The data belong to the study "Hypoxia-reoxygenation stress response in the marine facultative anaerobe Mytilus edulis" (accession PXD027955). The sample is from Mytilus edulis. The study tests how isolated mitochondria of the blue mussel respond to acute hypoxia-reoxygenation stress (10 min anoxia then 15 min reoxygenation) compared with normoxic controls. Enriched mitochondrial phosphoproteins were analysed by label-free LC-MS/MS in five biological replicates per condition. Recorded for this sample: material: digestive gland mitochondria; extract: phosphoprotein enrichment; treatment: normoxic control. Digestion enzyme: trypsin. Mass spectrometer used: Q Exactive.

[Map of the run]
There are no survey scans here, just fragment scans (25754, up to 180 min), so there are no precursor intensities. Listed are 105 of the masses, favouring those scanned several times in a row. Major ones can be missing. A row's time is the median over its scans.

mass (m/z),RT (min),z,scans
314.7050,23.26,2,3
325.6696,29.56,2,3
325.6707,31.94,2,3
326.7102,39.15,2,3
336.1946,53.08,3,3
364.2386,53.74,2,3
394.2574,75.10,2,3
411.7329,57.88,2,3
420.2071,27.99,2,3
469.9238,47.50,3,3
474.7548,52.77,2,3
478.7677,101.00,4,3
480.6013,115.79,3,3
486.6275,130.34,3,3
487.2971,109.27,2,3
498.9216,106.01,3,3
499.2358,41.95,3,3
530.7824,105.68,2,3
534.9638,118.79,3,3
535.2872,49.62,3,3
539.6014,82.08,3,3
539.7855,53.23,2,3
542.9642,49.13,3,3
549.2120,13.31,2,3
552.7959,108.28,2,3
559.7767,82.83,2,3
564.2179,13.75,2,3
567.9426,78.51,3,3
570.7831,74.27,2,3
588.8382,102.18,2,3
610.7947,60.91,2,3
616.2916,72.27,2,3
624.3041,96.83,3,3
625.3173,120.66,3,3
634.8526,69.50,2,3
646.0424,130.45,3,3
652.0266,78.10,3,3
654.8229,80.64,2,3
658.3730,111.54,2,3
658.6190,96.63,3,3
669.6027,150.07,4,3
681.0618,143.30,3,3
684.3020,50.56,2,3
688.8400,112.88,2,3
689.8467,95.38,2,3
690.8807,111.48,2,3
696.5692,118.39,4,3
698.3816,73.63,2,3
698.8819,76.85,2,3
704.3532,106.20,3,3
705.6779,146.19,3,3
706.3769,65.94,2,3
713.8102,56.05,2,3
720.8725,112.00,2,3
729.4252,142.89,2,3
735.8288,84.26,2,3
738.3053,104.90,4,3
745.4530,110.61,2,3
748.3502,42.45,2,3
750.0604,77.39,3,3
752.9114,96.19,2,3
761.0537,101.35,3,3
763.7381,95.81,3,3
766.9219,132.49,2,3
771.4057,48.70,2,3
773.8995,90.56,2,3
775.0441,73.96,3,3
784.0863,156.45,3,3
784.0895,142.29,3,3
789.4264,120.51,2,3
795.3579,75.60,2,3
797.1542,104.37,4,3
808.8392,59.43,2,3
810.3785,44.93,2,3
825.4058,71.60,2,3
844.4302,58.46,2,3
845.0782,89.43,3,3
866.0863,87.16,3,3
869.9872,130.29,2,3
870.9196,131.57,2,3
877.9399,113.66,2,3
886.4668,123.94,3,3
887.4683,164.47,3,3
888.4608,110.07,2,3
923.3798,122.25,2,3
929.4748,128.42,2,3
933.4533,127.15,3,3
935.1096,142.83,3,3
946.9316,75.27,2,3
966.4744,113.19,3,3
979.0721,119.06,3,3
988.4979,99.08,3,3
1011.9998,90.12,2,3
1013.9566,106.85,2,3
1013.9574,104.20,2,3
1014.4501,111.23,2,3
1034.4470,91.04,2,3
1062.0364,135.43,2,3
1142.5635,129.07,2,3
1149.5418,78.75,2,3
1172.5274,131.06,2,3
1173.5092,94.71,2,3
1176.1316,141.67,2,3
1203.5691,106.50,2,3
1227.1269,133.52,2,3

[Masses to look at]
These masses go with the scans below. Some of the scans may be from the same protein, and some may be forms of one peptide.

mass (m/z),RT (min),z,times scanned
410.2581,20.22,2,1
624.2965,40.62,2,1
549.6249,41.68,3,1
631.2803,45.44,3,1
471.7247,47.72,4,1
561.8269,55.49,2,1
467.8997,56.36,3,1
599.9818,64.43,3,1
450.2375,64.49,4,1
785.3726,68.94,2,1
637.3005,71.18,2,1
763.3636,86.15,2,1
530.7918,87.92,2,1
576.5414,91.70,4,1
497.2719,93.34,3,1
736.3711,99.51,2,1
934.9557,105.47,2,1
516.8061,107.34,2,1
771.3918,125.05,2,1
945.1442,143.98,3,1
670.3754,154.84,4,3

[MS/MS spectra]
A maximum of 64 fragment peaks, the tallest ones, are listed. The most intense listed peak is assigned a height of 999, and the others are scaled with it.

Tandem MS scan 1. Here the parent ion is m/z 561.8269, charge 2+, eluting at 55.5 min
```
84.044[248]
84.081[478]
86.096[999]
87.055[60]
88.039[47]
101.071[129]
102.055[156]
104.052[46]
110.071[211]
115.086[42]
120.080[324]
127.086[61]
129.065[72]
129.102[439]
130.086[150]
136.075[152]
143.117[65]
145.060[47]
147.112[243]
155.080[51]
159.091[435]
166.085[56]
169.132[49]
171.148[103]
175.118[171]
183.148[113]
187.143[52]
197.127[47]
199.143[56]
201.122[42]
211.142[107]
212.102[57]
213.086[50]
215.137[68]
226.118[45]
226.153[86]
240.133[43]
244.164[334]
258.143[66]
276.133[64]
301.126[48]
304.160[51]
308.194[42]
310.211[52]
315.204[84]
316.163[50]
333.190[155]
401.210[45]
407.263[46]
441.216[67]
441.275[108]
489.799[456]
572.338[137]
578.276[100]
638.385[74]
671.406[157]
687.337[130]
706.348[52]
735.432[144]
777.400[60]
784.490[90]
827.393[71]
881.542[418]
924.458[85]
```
Assignments: 84.08 is imm K-NH3, 86.10 is imm L/I, 129.10 is y1-H2O+, 130.09 is y1-NH3+, 145.06 is b2+, 147.11 is y1+, 226.15 is y2-H2O+, 240.13 is VTG-H2O internal, 244.16 is y2+, 258.14 is VTG internal, 308.19 is PPL internal, 310.21 is PLV internal, 315.20 is y3+, 407.26 is PPLV internal, 441.28 is y9++, 489.80 is y10++, 572.34 is y6+, 671.41 is y7+, 784.49 is y8+, 881.54 is y9+
Sequences that fit: {"SGPPLVTGVAPK": 0.99}

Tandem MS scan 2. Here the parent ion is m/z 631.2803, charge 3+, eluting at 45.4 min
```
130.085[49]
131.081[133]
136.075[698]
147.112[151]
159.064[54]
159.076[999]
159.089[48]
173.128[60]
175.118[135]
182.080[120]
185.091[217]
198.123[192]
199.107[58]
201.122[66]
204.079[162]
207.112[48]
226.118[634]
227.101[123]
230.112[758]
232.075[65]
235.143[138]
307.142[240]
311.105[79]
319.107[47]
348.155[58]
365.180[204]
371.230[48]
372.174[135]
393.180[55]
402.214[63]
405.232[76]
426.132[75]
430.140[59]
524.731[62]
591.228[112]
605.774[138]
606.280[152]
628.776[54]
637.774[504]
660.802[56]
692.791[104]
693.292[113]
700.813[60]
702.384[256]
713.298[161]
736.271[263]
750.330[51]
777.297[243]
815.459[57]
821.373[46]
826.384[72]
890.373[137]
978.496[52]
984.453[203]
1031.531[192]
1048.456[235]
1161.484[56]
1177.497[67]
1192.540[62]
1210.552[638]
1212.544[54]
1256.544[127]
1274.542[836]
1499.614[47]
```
Assignments: 130.09 is y1-NH3+, 131.08 is a2+, 136.08 is imm Y, 147.11 is y1+, 159.08 is b2+, 198.12 is PQ-CO internal, 199.11 is PE-CO internal, 226.12 is PQ internal, 227.10 is PE internal, 230.11 is b3+, 307.14 is y2+, 365.18 is a4+, 393.18 is b4+, 524.73 is y9++, 591.23 is y4+, 605.77 is y11-CH4SO++, 606.28 is y11-CH4SO++ iso1, 628.78 is y11-H2O++, 637.77 is y11++, 692.79 is y12-H2O++, 693.29 is y12-NH3++, 713.30 is y6-CH4SO+, 750.33 is y13++, 777.30 is y6+, 826.38 is y7-CH4SO+, 890.37 is y7+, 984.45 is y9-CH4SO+, 1048.46 is y9+, 1177.50 is y10+, 1210.55 is y11-CH4SO+, 1256.54 is y11-H2O+, 1274.54 is y11+
Sequences that fit: {"TGAYPQPEGTLGEHM[Oxidation]C[Carbamidomethyl]K": 0.99}

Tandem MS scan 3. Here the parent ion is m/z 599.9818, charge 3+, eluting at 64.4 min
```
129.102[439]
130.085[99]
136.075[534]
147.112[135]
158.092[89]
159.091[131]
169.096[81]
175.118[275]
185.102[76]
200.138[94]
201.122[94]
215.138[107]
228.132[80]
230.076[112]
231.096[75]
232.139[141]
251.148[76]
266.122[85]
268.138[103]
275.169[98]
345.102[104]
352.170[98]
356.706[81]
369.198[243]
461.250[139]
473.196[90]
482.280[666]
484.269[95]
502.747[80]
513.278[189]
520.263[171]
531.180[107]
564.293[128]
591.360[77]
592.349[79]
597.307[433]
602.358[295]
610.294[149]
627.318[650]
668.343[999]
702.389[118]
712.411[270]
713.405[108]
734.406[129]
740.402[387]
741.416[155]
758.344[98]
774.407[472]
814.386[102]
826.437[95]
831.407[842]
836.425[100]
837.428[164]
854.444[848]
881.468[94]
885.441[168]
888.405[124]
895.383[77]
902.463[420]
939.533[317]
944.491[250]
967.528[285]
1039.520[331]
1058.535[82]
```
Assignments: 136.08 is imm Y, 158.09 is y1-NH3+, 175.12 is y1+, 185.10 is y3++, 200.14 is NL-CO internal, 228.13 is NL internal, 232.14 is y2+, 251.15 is IH internal, 268.14 is b2-NH3+, 352.17 is y3-NH3+, 369.20 is y3+, 482.28 is y4+, 484.27 is b8++, 513.28 is b4+, 597.31 is y5+, 610.29 is b5-NH3+, 627.32 is b5+, 668.34 is y6+, 712.41 is a6+, 740.40 is b6+, 814.39 is y7-NH3+, 826.44 is y14-H2O++, 831.41 is y7+, 854.44 is b7+, 939.53 is a8+, 944.49 is y8+, 967.53 is b8+, 1058.54 is y9+
Sequences that fit: {"QRVENLNLYADIHGR": 0.99}

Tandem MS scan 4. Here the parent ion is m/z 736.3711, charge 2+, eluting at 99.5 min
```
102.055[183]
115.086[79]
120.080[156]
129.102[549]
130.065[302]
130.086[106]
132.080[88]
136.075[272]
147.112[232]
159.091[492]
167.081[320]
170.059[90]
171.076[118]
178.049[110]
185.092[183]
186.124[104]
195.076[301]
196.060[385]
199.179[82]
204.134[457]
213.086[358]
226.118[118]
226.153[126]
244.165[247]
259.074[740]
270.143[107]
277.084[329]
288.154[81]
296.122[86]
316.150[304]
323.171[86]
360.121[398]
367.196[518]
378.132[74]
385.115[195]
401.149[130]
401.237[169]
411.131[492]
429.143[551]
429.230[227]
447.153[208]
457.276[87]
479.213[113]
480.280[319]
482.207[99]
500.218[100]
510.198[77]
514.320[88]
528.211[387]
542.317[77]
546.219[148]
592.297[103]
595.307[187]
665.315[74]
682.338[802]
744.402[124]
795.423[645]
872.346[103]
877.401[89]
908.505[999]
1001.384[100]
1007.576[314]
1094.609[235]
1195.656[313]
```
Assignments: 102.06 is a1+, 129.10 is y1-H2O+, 130.09 is y1-NH3+, 136.08 is imm Y, 147.11 is y1+, 186.12 is y2-H2O+, 204.13 is y2+, 213.09 is b2-CH4SO+, 259.07 is b2-H2O+, 270.14 is TSV-H2O internal, 277.08 is b2+, 288.15 is TSV internal, 316.15 is ISD internal, 360.12 is b3-H2O+, 367.20 is y3+, 378.13 is b3+, 401.24 is TSVL internal, 429.23 is LISD internal, 447.15 is b4-H2O+, 479.21 is SDLY internal, 480.28 is y4+, 546.22 is b5-H2O+, 595.31 is y5+, 665.32 is y6-NH3+, 682.34 is y6+, 795.42 is y7+, 908.51 is y8+, 1007.58 is y9+, 1094.61 is y10+, 1195.66 is y11+
Sequences that fit: {"EM[Oxidation]TSVLISDLYGK": 0.99}

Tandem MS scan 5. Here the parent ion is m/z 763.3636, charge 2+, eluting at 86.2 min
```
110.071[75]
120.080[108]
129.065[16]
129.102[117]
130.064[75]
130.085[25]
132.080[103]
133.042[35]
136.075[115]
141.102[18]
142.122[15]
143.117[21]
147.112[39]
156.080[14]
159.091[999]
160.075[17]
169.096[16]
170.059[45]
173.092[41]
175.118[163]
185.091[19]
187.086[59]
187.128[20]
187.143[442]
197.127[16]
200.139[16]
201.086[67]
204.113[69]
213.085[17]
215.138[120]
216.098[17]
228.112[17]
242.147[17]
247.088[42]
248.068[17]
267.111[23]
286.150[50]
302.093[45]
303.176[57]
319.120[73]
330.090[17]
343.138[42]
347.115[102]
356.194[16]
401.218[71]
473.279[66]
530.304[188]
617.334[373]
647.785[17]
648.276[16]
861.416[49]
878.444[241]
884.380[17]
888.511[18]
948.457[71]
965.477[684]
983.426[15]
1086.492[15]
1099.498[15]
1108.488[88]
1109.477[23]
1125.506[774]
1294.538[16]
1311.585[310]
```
Assignments: 120.08 is imm F, 133.04 is imm C(cam), 159.09 is imm W, 175.12 is y1+, 187.14 is a2+, 197.13 is b2-H2O+, 215.14 is b2+, 242.15 is IQ internal, 248.07 is C[Carbamidomethyl]S internal, 286.15 is y2-NH3+, 303.18 is y2+, 319.12 is WC[Carbamidomethyl]-CO internal, 347.12 is WC[Carbamidomethyl] internal, 356.19 is GGIQ internal, 401.22 is b3+, 473.28 is y4+, 530.30 is y5+, 617.33 is y6+, 647.79 is y11-NH3++, 648.28 is b5+, 861.42 is y8-NH3+, 878.44 is y8+, 948.46 is y9-NH3+, 965.48 is y9+, 1108.49 is y10-NH3+, 1125.51 is y10+, 1311.59 is y11+
Sequences that fit: {"TLWC[Carbamidomethyl]SNFSGGIQR": 0.99}

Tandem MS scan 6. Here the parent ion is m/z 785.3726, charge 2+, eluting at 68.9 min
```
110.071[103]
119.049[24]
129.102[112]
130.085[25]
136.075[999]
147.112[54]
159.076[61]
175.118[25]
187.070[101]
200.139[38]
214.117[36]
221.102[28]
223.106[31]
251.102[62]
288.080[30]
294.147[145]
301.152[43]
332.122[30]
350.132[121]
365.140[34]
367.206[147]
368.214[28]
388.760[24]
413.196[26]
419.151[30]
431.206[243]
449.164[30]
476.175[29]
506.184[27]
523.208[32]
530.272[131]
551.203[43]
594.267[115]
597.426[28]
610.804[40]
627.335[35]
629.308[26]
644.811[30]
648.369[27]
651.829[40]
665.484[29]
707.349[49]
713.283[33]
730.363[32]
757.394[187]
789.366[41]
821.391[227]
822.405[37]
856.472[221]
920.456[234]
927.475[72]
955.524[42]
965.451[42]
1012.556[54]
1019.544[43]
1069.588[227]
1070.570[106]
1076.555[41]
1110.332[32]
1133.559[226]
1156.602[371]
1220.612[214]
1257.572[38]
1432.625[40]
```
Assignments: 110.07 is imm H, 129.10 is y1-H2O+, 130.09 is y1-NH3+, 136.08 is imm Y, 147.11 is y1+, 159.08 is a2+, 187.07 is b2+, 214.12 is VN internal, 223.11 is YS-CO internal, 251.10 is YS internal, 294.15 is y2+, 332.12 is b3-H2O+, 350.13 is b3+, 367.21 is y3-CH4SO+, 413.20 is y3-H2O+, 419.15 is b4-H2O+, 431.21 is y3+, 476.18 is b5-H2O+, 523.21 is a6+, 530.27 is y9-NH3++, 551.20 is b6+, 594.27 is y4+, 610.80 is y11++, 707.35 is y5+, 757.39 is y6-CH4SO+, 821.39 is y6+, 920.46 is y7+, 955.52 is y8-CH4SO+, 1012.56 is y9-CH4SO+, 1076.56 is y9+, 1133.56 is y10+, 1156.60 is y11-CH4SO+, 1220.61 is y11+
Sequences that fit: {"DAYSGGVVNLYHM[Oxidation]K": 0.99}

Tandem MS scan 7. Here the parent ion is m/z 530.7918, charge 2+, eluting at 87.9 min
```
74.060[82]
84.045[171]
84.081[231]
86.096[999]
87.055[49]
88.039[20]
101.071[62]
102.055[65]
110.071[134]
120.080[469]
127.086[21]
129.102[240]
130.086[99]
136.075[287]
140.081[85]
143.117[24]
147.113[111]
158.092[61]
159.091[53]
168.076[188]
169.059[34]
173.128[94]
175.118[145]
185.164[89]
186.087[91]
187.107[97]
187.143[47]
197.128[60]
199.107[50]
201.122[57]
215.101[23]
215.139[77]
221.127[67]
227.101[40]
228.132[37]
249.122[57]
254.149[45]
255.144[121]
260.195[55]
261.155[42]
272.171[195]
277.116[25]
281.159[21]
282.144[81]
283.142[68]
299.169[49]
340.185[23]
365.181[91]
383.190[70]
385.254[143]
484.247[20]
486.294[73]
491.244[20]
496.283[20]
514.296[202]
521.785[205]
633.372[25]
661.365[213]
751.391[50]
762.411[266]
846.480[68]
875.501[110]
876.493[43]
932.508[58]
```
Assignments: 74.06 is imm T, 84.05 is imm E-H2O, 86.10 is imm L/I, 101.07 is a1+, 102.06 is imm E, 120.08 is imm F, 158.09 is a2+, 168.08 is b2-H2O+, 169.06 is b2-NH3+, 175.12 is y1+, 186.09 is b2+, 187.14 is LT-CO internal, 197.13 is LT-H2O internal, 215.14 is LT internal, 221.13 is TF-CO internal, 249.12 is TF internal, 255.14 is y2-NH3+, 272.17 is y2+, 277.12 is FE internal, 281.16 is b3-H2O+, 282.14 is b3-NH3+, 299.17 is b3+, 340.19 is EIP internal, 383.19 is b4-NH3+, 385.25 is y3+, 496.28 is y4-H2O+, 514.30 is y4+, 521.79 is precursor-H2O++, 661.37 is y5+, 762.41 is y6+, 875.50 is y7+, 932.51 is y8+
Sequences that fit: {"QGLTFEIPR": 0.99}

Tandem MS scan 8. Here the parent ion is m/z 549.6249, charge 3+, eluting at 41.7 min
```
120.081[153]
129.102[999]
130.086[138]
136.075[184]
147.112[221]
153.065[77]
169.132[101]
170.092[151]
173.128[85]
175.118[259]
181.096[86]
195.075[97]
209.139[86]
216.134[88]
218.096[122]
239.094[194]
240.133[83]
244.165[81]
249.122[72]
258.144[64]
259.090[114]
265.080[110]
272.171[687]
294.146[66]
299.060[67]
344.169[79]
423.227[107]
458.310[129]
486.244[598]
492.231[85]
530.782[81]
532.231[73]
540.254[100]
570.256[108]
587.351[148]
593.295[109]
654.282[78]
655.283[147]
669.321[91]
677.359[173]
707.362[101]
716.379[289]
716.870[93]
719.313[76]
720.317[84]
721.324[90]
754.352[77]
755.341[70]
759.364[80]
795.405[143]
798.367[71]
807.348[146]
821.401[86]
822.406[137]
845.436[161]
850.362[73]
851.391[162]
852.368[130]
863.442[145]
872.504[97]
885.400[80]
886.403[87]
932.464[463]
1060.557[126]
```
Assignments: 175.12 is y1+, 216.13 is b2+, 423.23 is y7++, 458.31 is y4+, 530.78 is y9++, 587.35 is y5+, 707.36 is y12-H2O++, 716.38 is y12++, 845.44 is y7+, 932.46 is y8+, 1060.56 is y9+
Sequences that fit: {"SKEEIKSEEEAVIR": 0.99}
Probable second peptide in the scan: NPSEVM[Oxidation]FEK/2 at m/z 548.75, with 147.11 is y1+, 570.26 is y4+, 669.32 is y5+, 798.37 is y6+, 885.40 is y7+

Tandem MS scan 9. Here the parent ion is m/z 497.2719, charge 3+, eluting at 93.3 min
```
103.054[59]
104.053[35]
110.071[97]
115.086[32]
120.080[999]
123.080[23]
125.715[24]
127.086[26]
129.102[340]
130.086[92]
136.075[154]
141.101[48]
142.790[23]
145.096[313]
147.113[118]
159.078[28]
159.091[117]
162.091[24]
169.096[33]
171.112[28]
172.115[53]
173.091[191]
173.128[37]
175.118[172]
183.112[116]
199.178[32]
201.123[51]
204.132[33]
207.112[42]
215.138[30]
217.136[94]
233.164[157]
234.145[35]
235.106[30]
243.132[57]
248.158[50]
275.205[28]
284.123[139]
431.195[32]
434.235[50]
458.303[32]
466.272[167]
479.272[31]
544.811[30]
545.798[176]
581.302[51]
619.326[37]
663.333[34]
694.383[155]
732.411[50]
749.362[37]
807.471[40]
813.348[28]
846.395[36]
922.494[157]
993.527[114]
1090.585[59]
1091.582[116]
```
Assignments: 136.08 is imm Y, 145.10 is a2+, 173.09 is b2+, 175.12 is y1+, 284.12 is PAD internal, 466.27 is y3+, 545.80 is y9++, 581.30 is y4+, 694.38 is y5+, 807.47 is y6+, 922.49 is y7+, 993.53 is y8+, 1090.59 is y9+
Sequences that fit: {"TALNPADIIDKYR": 0.99}

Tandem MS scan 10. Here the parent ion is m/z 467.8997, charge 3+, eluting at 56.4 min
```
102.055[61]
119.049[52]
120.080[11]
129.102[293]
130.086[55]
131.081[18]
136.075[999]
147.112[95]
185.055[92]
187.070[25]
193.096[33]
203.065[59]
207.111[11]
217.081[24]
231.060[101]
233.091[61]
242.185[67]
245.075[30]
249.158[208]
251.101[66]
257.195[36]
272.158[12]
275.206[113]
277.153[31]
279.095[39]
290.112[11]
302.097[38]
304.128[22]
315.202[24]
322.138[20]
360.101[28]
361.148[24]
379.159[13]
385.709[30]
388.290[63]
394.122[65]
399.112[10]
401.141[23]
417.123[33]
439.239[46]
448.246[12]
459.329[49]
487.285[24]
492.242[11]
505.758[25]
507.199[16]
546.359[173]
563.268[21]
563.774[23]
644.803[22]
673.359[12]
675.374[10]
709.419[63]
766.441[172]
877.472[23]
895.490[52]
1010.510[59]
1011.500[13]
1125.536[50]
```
Assignments: 102.06 is imm E, 129.10 is y1-H2O+, 130.09 is y1-NH3+, 136.08 is imm Y, 147.11 is y1+, 187.07 is EG internal, 203.07 is DD-CO internal, 217.08 is DE-CO internal, 231.06 is DD internal, 233.09 is YS-H2O internal, 242.19 is LK internal, 245.08 is DE internal, 249.16 is a2+, 251.10 is YS internal, 257.20 is y2-H2O+, 272.16 is SAL internal, 275.21 is y2+, 277.15 is b2+, 279.10 is YD internal, 302.10 is DEG internal, 304.13 is YSA-H2O internal, 322.14 is YSA internal, 360.10 is DDE internal, 379.16 is GYSA internal, 388.29 is y3+, 394.12 is YDD internal, 417.12 is DDEG internal, 439.24 is y8-H2O++, 448.25 is y8++, 459.33 is y4+, 505.76 is y9++, 546.36 is y5+, 563.27 is y10++, 563.77 is y10++ iso1, 644.80 is y11++, 709.42 is y6+, 766.44 is y7+, 877.47 is y8-H2O+, 895.49 is y8+, 1010.51 is y9+, 1125.54 is y10+
Sequences that fit: {"LYDDEGYSALKK": 0.99}

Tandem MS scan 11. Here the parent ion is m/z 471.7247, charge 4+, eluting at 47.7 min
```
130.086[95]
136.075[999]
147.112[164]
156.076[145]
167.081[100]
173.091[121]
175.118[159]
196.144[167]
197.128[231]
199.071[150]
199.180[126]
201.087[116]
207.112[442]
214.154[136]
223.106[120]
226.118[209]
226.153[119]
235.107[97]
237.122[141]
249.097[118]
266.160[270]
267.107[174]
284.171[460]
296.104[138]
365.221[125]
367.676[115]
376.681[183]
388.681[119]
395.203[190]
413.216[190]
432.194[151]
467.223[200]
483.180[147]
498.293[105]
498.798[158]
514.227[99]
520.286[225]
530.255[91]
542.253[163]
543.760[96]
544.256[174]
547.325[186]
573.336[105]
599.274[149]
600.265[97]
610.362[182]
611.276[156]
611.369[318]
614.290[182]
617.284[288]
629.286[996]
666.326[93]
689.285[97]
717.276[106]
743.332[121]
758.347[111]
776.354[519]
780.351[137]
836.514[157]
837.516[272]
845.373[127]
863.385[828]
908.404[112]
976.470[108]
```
Assignments: 130.09 is y1-NH3+, 136.08 is imm Y, 147.11 is y1+, 199.07 is b2-NH3+, 207.11 is y3++, 235.11 is SF internal, 249.10 is EH-H2O internal, 266.16 is y2-H2O+, 267.11 is EH internal, 284.17 is y2+, 388.68 is y6++, 395.20 is y3-H2O+, 413.22 is y3+, 432.19 is y7++, 467.22 is precursor-H2O++++, 483.18 is SEEH internal, 514.23 is y13+++, 530.26 is b5+, 542.25 is y4+, 543.76 is y9-H2O++, 544.26 is y9-NH3++, 599.27 is b6-H2O+, 600.27 is b6-NH3+, 611.28 is y5-H2O+, 617.28 is b6+, 629.29 is y5+, 758.35 is y6-H2O+, 776.35 is y6+, 780.35 is b7+, 845.37 is y7-H2O+, 863.39 is y7+, 908.40 is b8+, 976.47 is y8+
Sequences that fit: {"TNKADSYQISFSEEHK": 0.99}

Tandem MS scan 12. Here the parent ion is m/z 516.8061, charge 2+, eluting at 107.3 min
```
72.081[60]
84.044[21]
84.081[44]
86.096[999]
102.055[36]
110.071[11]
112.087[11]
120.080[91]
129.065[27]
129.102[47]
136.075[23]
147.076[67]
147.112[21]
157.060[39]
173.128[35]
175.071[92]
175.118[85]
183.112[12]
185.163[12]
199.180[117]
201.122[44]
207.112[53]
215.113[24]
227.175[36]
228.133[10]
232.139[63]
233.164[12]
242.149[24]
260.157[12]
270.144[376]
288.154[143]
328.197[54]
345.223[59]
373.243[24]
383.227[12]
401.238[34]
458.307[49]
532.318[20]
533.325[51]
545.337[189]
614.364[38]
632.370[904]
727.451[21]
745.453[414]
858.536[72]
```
Assignments: 86.10 is imm L/I, 112.09 is imm R-NH3, 147.08 is a2+, 157.06 is b2-H2O+, 173.13 is SL-CO internal, 175.07 is b2+, 175.12 is y1+, 183.11 is SL-H2O internal, 199.18 is LI-CO internal, 201.12 is SL internal, 215.11 is y2-NH3+, 227.18 is LI internal, 232.14 is y2+, 260.16 is a3+, 270.14 is b3-H2O+, 288.15 is b3+, 328.20 is y3-NH3+, 345.22 is y3+, 373.24 is a4+, 383.23 is b4-H2O+, 401.24 is b4+, 458.31 is y4+, 545.34 is y5+, 614.36 is y6-H2O+, 632.37 is y6+, 745.45 is y7+, 858.54 is y8+
Sequences that fit: {"SSLISSILGR": 0.99}

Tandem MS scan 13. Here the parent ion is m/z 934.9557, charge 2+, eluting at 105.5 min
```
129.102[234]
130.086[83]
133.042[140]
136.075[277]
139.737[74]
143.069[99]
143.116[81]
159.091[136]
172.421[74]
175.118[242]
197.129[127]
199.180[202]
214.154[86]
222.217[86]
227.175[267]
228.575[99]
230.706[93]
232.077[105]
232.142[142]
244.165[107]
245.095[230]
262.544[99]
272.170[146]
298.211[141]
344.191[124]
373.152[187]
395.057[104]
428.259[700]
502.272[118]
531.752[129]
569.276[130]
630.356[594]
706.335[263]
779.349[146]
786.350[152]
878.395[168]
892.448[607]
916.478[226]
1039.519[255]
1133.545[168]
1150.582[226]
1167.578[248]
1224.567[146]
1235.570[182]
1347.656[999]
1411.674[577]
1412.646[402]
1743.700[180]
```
Assignments: 133.04 is imm C(cam), 175.12 is y1+, 197.13 is PV internal, 199.18 is a2+, 227.18 is b2+, 232.08 is AC[Carbamidomethyl] internal, 232.14 is y2+, 245.10 is PM[Oxidation] internal, 298.21 is b3+, 373.15 is PM[Oxidation]Q internal, 428.26 is y4+, 630.36 is y6+, 706.34 is y12++, 786.35 is y13++, 892.45 is y8+, 1039.52 is y9+, 1167.58 is y10+, 1411.67 is y12+
Sequences that fit: {"ILAC[Carbamidomethyl]PM[Oxidation]QFFDTTPVGR": 0.99}

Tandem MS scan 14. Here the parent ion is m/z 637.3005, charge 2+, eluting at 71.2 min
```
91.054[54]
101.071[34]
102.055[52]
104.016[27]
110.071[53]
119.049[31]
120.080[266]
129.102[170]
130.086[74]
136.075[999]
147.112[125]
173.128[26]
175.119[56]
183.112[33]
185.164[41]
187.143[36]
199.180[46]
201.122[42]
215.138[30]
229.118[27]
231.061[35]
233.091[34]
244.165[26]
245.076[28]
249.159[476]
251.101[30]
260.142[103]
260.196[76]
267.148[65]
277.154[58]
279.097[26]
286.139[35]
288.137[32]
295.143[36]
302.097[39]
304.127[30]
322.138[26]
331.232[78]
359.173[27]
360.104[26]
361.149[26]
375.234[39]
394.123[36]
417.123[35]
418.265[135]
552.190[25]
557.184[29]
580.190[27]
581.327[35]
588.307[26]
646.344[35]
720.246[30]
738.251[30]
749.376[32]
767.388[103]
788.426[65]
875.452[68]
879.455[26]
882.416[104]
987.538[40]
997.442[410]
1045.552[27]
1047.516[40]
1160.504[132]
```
Against scan 10, the neutral mass is about 128.09 Da lighter. The peaks in common include scan 10's b2+ and y1+. Moved by the same mass: scan 10's y3+ to 260.20 (y2+ here), y4+ to 331.23 (y3+ here), y5+ to 418.27 (y4+ here), y6+ to 581.33 (y5+ here), y8+ to 767.39 (y7+ here).
Assignments: 102.06 is imm E, 129.10 is y1-H2O+, 130.09 is y1-NH3+, 136.08 is imm Y, 147.11 is y1+, 231.06 is DD internal, 233.09 is YS-H2O internal, 245.08 is DE internal, 249.16 is a2+, 251.10 is YS internal, 260.20 is y2+, 277.15 is b2+, 279.10 is YD internal, 302.10 is DEG internal, 304.13 is YSA-H2O internal, 322.14 is YSA internal, 331.23 is y3+, 360.10 is DDE internal, 394.12 is YDD internal, 417.12 is DDEG internal, 418.27 is y4+, 581.33 is y5+, 749.38 is y7-H2O+, 767.39 is y7+, 882.42 is y8+, 997.44 is y9+, 1160.50 is y10+
Sequences that fit: {"LYDDEGYSALK": 0.99}

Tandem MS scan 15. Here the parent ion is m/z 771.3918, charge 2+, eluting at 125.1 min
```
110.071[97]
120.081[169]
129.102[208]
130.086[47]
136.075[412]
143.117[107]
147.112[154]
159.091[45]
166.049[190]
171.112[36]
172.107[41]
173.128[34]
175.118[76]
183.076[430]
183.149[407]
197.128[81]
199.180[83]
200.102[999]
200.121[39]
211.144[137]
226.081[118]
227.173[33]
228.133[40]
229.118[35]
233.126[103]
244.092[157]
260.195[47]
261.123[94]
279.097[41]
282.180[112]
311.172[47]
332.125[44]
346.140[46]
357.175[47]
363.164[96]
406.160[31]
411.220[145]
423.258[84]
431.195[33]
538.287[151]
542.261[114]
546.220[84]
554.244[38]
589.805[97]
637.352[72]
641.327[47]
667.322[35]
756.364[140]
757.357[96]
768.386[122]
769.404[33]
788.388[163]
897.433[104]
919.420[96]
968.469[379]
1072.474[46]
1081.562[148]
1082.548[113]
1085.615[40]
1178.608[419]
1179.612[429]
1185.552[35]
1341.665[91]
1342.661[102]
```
Assignments: -
Sequences that fit: no reliable match

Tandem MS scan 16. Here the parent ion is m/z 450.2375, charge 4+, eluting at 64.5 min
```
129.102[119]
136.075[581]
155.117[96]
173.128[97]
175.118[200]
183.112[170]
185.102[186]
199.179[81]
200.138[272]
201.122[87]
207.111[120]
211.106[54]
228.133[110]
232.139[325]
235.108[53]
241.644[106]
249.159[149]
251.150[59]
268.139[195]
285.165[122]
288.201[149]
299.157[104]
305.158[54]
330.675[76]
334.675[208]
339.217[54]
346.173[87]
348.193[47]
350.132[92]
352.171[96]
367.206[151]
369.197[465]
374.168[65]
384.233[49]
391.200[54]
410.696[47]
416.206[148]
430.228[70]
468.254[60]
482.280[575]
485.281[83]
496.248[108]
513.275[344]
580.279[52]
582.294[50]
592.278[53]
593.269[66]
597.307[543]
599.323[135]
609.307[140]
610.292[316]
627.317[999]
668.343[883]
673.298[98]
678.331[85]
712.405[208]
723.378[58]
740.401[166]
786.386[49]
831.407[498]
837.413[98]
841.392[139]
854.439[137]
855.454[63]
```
The same neutral mass as scan 3, in a different charge state and at about the same time. The peaks in common include that scan's y1+, y2+, y3+, y3++, y4+, y5+, y6+ and y7+.
Assignments: 136.08 is imm Y, 175.12 is y1+, 185.10 is y3++, 200.14 is NL-CO internal, 207.11 is YA-CO internal, 228.13 is NL internal, 232.14 is y2+, 235.11 is YA internal, 241.64 is y4++, 251.15 is IH internal, 268.14 is b2-NH3+, 285.17 is b2+, 299.16 is y5++, 305.16 is b5-H2O++, 334.68 is y6++, 350.13 is YAD internal, 352.17 is y3-NH3+, 367.21 is b3-NH3+, 369.20 is y3+, 384.23 is b3+, 416.21 is y7++, 482.28 is y4+, 485.28 is a4+, 496.25 is b4-NH3+, 513.28 is b4+, 580.28 is y5-NH3+, 597.31 is y5+, 599.32 is a5+, 609.31 is b5-H2O+, 610.29 is b5-NH3+, 627.32 is b5+, 668.34 is y6+, 712.41 is a6+, 723.38 is b6-NH3+, 740.40 is b6+, 831.41 is y7+, 837.41 is b7-NH3+, 854.44 is b7+
Sequences that fit: {"QRVENLNLYADIHGR": 0.99}

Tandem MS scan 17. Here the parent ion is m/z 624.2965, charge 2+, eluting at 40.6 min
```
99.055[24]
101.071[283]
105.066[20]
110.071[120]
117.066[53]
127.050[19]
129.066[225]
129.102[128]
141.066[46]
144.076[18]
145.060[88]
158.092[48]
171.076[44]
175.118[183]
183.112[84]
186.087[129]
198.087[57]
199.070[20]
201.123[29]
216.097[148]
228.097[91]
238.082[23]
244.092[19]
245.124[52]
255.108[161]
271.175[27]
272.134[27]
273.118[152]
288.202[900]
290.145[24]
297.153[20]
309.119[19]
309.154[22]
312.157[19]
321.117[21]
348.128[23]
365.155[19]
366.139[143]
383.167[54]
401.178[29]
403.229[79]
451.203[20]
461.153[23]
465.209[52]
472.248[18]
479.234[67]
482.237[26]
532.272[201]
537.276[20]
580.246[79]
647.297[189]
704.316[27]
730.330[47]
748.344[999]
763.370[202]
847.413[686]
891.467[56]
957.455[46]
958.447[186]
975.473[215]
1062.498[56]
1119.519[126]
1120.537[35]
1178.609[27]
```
Assignments: 101.07 is a2+, 117.07 is GS-CO internal, 127.05 is GS-H2O internal, 129.07 is b2+, 145.06 is GS internal, 158.09 is a3+, 175.12 is y1+, 183.11 is VT-H2O internal, 186.09 is b3+, 198.09 is SQ-H2O internal, 201.12 is VT internal, 216.10 is SQ internal, 245.12 is a4+, 255.11 is b4-H2O+, 271.18 is y2-NH3+, 273.12 is b4+, 288.20 is y2+, 383.17 is b5-H2O+, 401.18 is b5+, 403.23 is y3+, 461.15 is TDED internal, 479.23 is y8-H2O++, 482.24 is b6-H2O+, 532.27 is y4+, 647.30 is y5+, 730.33 is y6-H2O+, 748.34 is y6+, 847.41 is y7+, 957.46 is y8-H2O+, 958.45 is y8-NH3+, 975.47 is y8+, 1062.50 is y9+, 1119.52 is y10+
Sequences that fit: {"GAGSQVTDEDLR": 0.99}
Probable second peptide in the scan: HGANAEISTVKPEQYAR/3 at m/z 624.32, with 451.20 is b5+, 537.28 is y4+, 580.25 is b6+, 763.37 is y6+, 891.47 is y7+, 1178.61 is y10+

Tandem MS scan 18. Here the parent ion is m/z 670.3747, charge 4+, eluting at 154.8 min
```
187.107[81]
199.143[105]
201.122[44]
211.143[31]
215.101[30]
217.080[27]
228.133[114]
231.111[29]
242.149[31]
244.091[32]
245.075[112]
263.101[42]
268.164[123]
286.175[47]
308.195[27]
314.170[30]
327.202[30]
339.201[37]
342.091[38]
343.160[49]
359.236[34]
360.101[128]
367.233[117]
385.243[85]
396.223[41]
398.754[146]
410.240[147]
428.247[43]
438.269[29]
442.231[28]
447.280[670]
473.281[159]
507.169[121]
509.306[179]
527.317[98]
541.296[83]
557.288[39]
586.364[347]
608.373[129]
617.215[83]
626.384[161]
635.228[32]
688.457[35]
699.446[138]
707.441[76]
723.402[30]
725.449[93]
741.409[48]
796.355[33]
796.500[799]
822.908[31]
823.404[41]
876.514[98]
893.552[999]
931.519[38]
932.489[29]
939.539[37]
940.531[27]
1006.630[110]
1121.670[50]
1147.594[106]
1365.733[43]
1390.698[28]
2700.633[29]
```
Assignments: 187.11 is VS internal, 199.14 is b2+, 211.14 is LP internal, 215.10 is VD internal, 217.08 is DE-CO internal, 228.13 is VQ internal, 242.15 is IGA internal, 245.08 is DE internal, 263.10 is FD internal, 268.16 is b3-H2O+, 286.18 is b3+, 308.20 is LPP internal, 314.17 is VVD internal, 327.20 is GAVV internal, 342.09 is DED-H2O internal, 343.16 is DVQ internal, 359.24 is y3+, 360.10 is DED internal, 367.23 is b4-H2O+, 385.24 is b4+, 398.75 is y7++, 438.27 is PILN internal, 442.23 is VDVQ internal, 447.28 is y8++, 473.28 is y4+, 507.17 is FDED internal, 509.31 is PILNA internal, 586.36 is y5+, 608.37 is b7-H2O+, 626.38 is b7+, 699.45 is y6+, 707.44 is b8-H2O+, 725.45 is b8+, 796.50 is y7+, 893.55 is y8+, 939.54 is b10+, 1006.63 is y9+, 1121.67 is y10+, 1365.73 is y12+
Sequences that fit: {"VVSVIGAVVDVQFDEDLPPILNALR": 0.99}

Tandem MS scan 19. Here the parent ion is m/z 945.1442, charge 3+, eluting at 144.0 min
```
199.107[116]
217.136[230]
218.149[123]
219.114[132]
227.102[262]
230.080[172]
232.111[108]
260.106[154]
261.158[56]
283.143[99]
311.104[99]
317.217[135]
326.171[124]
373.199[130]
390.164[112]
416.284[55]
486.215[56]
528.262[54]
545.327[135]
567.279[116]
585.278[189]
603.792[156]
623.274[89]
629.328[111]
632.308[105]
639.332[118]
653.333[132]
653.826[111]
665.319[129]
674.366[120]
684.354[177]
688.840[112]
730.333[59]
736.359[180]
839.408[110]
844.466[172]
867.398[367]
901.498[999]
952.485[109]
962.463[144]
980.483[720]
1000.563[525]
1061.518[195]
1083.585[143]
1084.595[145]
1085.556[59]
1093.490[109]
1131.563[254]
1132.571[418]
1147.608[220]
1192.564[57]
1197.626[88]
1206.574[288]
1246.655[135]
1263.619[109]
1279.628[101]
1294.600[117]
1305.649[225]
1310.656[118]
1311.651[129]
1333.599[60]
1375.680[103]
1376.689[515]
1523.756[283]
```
Assignments: 199.11 is PE-CO internal, 217.14 is a2+, 218.15 is y2+, 219.11 is AF internal, 227.10 is PE internal, 260.11 is MAG internal, 311.10 is YM[Oxidation] internal, 317.22 is y3+, 326.17 is PEV internal, 416.28 is y4+, 545.33 is y5+, 603.79 is b11++, 653.33 is b12++, 674.37 is y6+, 688.84 is b13++, 730.33 is b7+, 839.41 is a8+, 844.47 is y8+, 867.40 is b8+, 901.50 is y9+, 952.49 is a9+, 962.46 is b9-H2O+, 980.48 is b9+, 1000.56 is y10+, 1147.61 is y11+, 1206.57 is b11+, 1246.66 is y12-CH4SO+, 1305.65 is b12+, 1310.66 is y12+, 1311.65 is y12+ iso1, 1376.69 is b13+, 1523.76 is b14+
Sequences that fit: {"IMAGELDHLPEVAFYM[Oxidation]VGGIEEVVAK": 0.99}

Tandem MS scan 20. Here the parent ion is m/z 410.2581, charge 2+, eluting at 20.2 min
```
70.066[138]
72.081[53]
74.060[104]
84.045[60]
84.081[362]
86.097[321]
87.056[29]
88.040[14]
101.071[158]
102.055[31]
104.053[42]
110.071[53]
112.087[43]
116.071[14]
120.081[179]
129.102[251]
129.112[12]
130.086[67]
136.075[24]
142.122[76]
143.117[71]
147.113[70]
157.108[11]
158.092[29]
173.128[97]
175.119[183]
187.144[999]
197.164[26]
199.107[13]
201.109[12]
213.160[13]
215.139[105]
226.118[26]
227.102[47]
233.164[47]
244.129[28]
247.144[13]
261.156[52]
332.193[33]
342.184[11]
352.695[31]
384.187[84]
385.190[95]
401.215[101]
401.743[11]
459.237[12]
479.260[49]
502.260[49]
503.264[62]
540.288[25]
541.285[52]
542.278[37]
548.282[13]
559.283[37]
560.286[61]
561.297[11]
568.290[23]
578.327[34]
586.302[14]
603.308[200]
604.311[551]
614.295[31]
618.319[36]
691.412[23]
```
Assignments: 72.08 is imm V, 84.08 is imm K-NH3, 86.10 is imm L/I, 87.06 is imm N, 120.08 is imm F, 129.10 is y1-H2O+, 130.09 is y1-NH3+, 147.11 is y1+, 244.13 is y2-NH3+, 261.16 is y2+, 332.19 is y3+, 401.74 is precursor-NH3++, 479.26 is y4+, 561.30 is y5-NH3+, 578.33 is y5+, 691.41 is y6+
Sequences that fit: {"KLVFANK": 0.99}

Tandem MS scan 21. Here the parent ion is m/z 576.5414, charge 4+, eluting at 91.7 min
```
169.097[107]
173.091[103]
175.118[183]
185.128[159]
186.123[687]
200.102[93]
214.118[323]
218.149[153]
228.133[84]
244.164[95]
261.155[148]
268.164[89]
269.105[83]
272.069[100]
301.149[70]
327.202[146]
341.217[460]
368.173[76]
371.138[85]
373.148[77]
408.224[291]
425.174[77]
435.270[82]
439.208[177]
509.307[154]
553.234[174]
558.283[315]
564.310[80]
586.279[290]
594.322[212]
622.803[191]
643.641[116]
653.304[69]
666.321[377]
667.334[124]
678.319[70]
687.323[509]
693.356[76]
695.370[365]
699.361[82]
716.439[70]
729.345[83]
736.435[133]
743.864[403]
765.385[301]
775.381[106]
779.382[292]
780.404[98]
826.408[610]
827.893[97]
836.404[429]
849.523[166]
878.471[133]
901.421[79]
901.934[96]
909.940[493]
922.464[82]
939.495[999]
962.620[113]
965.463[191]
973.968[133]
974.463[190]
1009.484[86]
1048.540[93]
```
Assignments: 175.12 is y1+, 185.13 is b2+, 268.16 is b3-H2O+, 301.15 is TAQ internal, 435.27 is y3+, 558.28 is y8++, 564.31 is y4+, 622.80 is y9++, 678.32 is y10-H2O++, 687.32 is y10++, 693.36 is y5+, 743.86 is y11++, 779.38 is y12++, 827.89 is y13-NH3++, 836.40 is y13++, 901.42 is y14-NH3++, 909.94 is y14++, 965.46 is y15-NH3++, 973.97 is y15++, 974.46 is y15++ iso1, 1009.48 is y16++
Sequences that fit: {"LATAQFNALEEHEREEFLR": 0.99}

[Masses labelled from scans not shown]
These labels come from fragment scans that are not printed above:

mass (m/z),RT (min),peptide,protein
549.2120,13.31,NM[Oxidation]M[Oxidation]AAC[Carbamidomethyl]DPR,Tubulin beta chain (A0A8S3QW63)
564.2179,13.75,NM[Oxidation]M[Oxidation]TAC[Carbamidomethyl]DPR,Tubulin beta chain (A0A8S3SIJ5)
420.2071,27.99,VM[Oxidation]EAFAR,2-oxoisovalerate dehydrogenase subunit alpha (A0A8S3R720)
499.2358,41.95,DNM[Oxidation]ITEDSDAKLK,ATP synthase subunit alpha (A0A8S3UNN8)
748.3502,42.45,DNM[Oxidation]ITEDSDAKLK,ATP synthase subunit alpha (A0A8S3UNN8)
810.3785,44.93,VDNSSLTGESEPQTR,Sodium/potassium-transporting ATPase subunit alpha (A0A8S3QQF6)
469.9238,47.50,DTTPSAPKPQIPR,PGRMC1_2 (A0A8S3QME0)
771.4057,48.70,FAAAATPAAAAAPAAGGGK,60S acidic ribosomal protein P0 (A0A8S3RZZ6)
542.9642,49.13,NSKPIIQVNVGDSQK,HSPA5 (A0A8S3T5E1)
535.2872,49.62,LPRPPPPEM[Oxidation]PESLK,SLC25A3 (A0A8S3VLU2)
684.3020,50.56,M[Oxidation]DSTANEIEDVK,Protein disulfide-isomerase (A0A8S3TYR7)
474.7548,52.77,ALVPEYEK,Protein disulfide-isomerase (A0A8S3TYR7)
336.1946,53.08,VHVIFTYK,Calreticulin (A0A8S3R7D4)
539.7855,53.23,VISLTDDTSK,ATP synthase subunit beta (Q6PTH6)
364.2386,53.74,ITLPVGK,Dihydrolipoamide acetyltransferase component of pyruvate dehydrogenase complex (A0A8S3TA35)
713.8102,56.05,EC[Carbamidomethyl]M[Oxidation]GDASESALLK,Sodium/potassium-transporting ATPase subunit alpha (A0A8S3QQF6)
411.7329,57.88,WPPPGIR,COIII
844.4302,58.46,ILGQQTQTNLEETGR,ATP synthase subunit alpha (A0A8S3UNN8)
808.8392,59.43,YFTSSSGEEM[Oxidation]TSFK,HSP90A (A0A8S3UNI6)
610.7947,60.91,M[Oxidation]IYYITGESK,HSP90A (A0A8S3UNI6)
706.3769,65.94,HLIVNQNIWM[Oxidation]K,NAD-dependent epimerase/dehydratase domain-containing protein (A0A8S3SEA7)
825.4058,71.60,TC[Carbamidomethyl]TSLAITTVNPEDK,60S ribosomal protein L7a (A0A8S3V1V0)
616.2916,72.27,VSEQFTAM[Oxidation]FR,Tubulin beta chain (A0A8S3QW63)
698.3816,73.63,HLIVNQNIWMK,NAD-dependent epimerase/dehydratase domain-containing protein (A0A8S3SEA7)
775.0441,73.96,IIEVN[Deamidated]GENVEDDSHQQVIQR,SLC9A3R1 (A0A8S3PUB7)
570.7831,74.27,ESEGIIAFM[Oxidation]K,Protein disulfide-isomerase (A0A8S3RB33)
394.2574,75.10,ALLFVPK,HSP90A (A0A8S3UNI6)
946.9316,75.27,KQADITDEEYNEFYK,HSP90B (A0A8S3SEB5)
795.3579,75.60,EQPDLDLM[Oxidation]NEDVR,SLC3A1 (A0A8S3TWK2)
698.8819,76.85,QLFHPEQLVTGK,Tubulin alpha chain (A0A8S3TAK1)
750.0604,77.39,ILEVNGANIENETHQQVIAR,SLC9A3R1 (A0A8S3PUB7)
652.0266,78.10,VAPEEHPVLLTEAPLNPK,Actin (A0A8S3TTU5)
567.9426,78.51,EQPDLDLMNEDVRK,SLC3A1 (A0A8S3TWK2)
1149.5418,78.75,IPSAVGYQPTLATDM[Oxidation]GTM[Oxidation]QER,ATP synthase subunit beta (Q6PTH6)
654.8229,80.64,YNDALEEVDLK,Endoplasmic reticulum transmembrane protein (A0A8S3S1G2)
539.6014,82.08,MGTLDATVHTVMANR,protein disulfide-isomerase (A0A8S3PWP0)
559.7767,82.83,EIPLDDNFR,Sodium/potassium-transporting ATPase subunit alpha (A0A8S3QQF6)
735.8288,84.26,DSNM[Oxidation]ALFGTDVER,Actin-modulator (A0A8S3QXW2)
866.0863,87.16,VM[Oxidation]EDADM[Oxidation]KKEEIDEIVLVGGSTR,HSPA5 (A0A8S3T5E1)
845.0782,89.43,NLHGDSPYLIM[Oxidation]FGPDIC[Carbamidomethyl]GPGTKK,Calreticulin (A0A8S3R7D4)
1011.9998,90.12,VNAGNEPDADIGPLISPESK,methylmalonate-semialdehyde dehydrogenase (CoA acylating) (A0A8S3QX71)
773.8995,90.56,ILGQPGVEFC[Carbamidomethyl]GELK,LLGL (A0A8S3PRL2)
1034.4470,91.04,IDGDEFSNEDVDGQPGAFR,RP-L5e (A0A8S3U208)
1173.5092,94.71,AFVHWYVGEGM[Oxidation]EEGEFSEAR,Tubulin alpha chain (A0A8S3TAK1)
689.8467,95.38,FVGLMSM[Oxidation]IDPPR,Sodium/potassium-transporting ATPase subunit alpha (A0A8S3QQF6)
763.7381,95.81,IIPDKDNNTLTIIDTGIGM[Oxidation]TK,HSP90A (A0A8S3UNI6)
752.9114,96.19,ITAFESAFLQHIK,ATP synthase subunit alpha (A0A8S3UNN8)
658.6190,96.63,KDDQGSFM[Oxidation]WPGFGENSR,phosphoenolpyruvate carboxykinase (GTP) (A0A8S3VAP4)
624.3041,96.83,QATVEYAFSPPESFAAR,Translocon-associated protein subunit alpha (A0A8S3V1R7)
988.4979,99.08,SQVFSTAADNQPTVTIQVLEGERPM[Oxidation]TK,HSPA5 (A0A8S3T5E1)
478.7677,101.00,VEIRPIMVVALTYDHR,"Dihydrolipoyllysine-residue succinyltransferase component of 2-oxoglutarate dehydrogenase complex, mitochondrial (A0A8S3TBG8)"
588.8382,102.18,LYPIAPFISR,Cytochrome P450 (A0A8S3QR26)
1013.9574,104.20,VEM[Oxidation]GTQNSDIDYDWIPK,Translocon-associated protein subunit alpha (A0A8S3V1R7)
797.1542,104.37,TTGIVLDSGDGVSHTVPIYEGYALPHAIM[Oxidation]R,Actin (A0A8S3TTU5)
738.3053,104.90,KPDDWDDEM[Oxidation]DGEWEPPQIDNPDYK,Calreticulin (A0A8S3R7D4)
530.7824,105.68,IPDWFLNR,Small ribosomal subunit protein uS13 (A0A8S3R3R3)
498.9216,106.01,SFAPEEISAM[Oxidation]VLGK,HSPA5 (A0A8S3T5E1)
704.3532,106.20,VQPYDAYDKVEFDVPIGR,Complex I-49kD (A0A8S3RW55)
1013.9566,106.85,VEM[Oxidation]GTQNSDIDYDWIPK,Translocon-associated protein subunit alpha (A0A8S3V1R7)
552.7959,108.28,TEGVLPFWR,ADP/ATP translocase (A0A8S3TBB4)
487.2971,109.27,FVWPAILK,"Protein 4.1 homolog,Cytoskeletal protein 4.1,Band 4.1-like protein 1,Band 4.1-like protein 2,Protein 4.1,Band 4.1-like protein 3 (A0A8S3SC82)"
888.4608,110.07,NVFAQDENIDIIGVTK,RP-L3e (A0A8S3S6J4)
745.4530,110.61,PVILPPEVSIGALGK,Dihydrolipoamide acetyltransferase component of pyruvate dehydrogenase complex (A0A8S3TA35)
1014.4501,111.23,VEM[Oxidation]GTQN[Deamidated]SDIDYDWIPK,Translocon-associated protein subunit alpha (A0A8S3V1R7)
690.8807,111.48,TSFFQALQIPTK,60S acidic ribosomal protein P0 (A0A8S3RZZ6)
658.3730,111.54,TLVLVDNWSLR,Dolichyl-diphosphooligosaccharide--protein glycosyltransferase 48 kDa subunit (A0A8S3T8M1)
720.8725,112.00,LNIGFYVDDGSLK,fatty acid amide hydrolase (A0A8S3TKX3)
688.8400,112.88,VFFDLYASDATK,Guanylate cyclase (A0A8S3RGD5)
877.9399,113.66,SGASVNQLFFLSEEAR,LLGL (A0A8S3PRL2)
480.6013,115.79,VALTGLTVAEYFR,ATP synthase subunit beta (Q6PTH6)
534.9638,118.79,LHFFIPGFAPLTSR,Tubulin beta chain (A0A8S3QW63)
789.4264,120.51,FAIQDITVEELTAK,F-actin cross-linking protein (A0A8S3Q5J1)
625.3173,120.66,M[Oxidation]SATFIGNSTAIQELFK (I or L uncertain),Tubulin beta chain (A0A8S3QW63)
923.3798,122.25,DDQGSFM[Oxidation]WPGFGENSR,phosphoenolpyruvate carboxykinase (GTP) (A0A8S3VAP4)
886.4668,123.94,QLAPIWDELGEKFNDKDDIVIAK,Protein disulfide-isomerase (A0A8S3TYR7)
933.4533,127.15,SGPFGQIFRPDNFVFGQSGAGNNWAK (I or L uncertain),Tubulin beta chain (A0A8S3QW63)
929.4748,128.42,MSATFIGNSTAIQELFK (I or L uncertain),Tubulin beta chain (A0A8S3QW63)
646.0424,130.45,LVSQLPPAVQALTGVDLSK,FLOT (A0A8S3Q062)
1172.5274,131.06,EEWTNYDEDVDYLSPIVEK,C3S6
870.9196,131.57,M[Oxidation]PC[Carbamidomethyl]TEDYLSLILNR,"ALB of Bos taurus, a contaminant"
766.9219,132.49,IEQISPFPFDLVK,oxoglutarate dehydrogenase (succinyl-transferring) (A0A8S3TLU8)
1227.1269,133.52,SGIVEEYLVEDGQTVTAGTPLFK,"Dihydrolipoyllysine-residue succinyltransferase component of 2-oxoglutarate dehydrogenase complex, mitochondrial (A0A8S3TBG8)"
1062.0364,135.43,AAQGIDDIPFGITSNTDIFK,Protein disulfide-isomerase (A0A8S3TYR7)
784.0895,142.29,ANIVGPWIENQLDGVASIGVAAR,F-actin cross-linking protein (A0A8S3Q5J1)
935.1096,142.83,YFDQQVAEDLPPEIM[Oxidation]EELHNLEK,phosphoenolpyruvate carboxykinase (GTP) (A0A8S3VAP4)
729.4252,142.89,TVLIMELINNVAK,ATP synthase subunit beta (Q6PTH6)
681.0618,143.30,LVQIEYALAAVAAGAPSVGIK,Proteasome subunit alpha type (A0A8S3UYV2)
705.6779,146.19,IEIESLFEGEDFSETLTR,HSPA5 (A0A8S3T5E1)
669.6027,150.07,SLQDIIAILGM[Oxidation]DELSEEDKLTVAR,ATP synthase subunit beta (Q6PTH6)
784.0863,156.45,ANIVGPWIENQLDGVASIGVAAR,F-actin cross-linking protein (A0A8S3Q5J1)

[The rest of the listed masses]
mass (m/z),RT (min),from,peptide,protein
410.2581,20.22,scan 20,KLVFANK,"Neuferricin,Neuferricin homolog (A0A8S3PXI8)"
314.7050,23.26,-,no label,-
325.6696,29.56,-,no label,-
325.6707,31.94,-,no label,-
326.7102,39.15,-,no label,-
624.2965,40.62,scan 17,GAGSQVTDEDLR,SH3GL (A0A8S3STT7)
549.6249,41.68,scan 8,SKEEIKSEEEAVIR,DNAJC25 (A0A8S3PXL5)
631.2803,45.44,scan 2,TGAYPQPEGTLGEHM[Oxidation]C[Carbamidomethyl]K,SH3GL (A0A8S3STT7)
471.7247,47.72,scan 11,TNKADSYQISFSEEHK,Translocon-associated protein subunit delta (A0A8S3VLV0)
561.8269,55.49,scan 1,SGPPLVTGVAPK,Exocyst complex component 2 (A0A8S3U1K5)
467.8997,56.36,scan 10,LYDDEGYSALKK,Translocon-associated protein subunit delta (A0A8S3VLV0)
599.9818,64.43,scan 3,QRVENLNLYADIHGR,Translocon-associated protein subunit delta (A0A8S3VLV0)
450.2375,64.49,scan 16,QRVENLNLYADIHGR,Translocon-associated protein subunit delta (A0A8S3VLV0)
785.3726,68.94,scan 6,DAYSGGVVNLYHM[Oxidation]K,Proteasome subunit beta (A0A8S3RX24)
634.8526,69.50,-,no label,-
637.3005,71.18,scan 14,LYDDEGYSALK,Translocon-associated protein subunit delta (A0A8S3VLV0)
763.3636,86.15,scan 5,TLWC[Carbamidomethyl]SNFSGGIQR,"Neuferricin,Neuferricin homolog (A0A8S3PXI8)"
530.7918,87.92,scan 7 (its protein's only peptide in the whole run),QGLTFEIPR,CASC1 (A0A8S3TV89) (rests on one peptide)
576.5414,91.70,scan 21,LATAQFNALEEHEREEFLR,DNAJC25 (A0A8S3PXL5)
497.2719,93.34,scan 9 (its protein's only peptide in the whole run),TALNPADIIDKYR,TRAPPC9 (A0A8S3TLQ7) (rests on one peptide)
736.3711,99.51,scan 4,EM[Oxidation]TSVLISDLYGK,Programmed cell death protein 4 (A0A8S3T5C1)
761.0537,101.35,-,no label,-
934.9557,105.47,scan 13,ILAC[Carbamidomethyl]PM[Oxidation]QFFDTTPVGR,ATP-binding cassette sub-family C member 5 (A0A8S3RPR9)
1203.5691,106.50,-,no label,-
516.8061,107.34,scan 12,SSLISSILGR,ATP-binding cassette sub-family C member 5 (A0A8S3RPR9)
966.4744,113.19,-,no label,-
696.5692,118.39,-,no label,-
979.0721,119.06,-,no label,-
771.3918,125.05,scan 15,no label,-
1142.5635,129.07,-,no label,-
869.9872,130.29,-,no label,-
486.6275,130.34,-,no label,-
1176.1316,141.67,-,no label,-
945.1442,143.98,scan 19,IMAGELDHLPEVAFYM[Oxidation]VGGIEEVVAK,ATP synthase subunit beta (A0A8S3S6H1)
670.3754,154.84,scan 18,VVSVIGAVVDVQFDEDLPPILNALR,ATP synthase subunit beta (A0A8S3S6H1)
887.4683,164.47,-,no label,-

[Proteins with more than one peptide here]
- Scans 2 and 17: 2 peptides of SH3GL (MEDL_37061, A0A8S3STT7). These scans cover residues 83-99 and 183-194 of its 371 residues.
- Scans 3, 10, 11, 14 and 16: 4 peptides of Translocon-associated protein subunit delta (MEDL_66178, A0A8S3VLV0). These scans cover residues 51-65, 72-87 and 98-109 of its 202 residues.
- Scans 5 and 20: 2 peptides of Neuferricin,Neuferricin homolog (MEDL_1894, A0A8S3PXI8). These scans cover residues 176-182 and 208-220 of its 285 residues.
- Scans 8 and 21: 2 peptides of DNAJC25 (MEDL_3925, A0A8S3PXL5). These scans cover residues 185-198 and 226-244 of its 294 residues.
- Scans 12 and 13: 2 peptides of ATP-binding cassette sub-family C member 5 (MEDL_24321, A0A8S3RPR9). These scans cover residues 1836-1845 and 2224-2239 of its 2606 residues.
- Scans 18 and 19: 2 peptides of ATP synthase subunit beta (MEDL_31158, A0A8S3S6H1). These scans cover residues 57-81 and 472-497 of its 506 residues.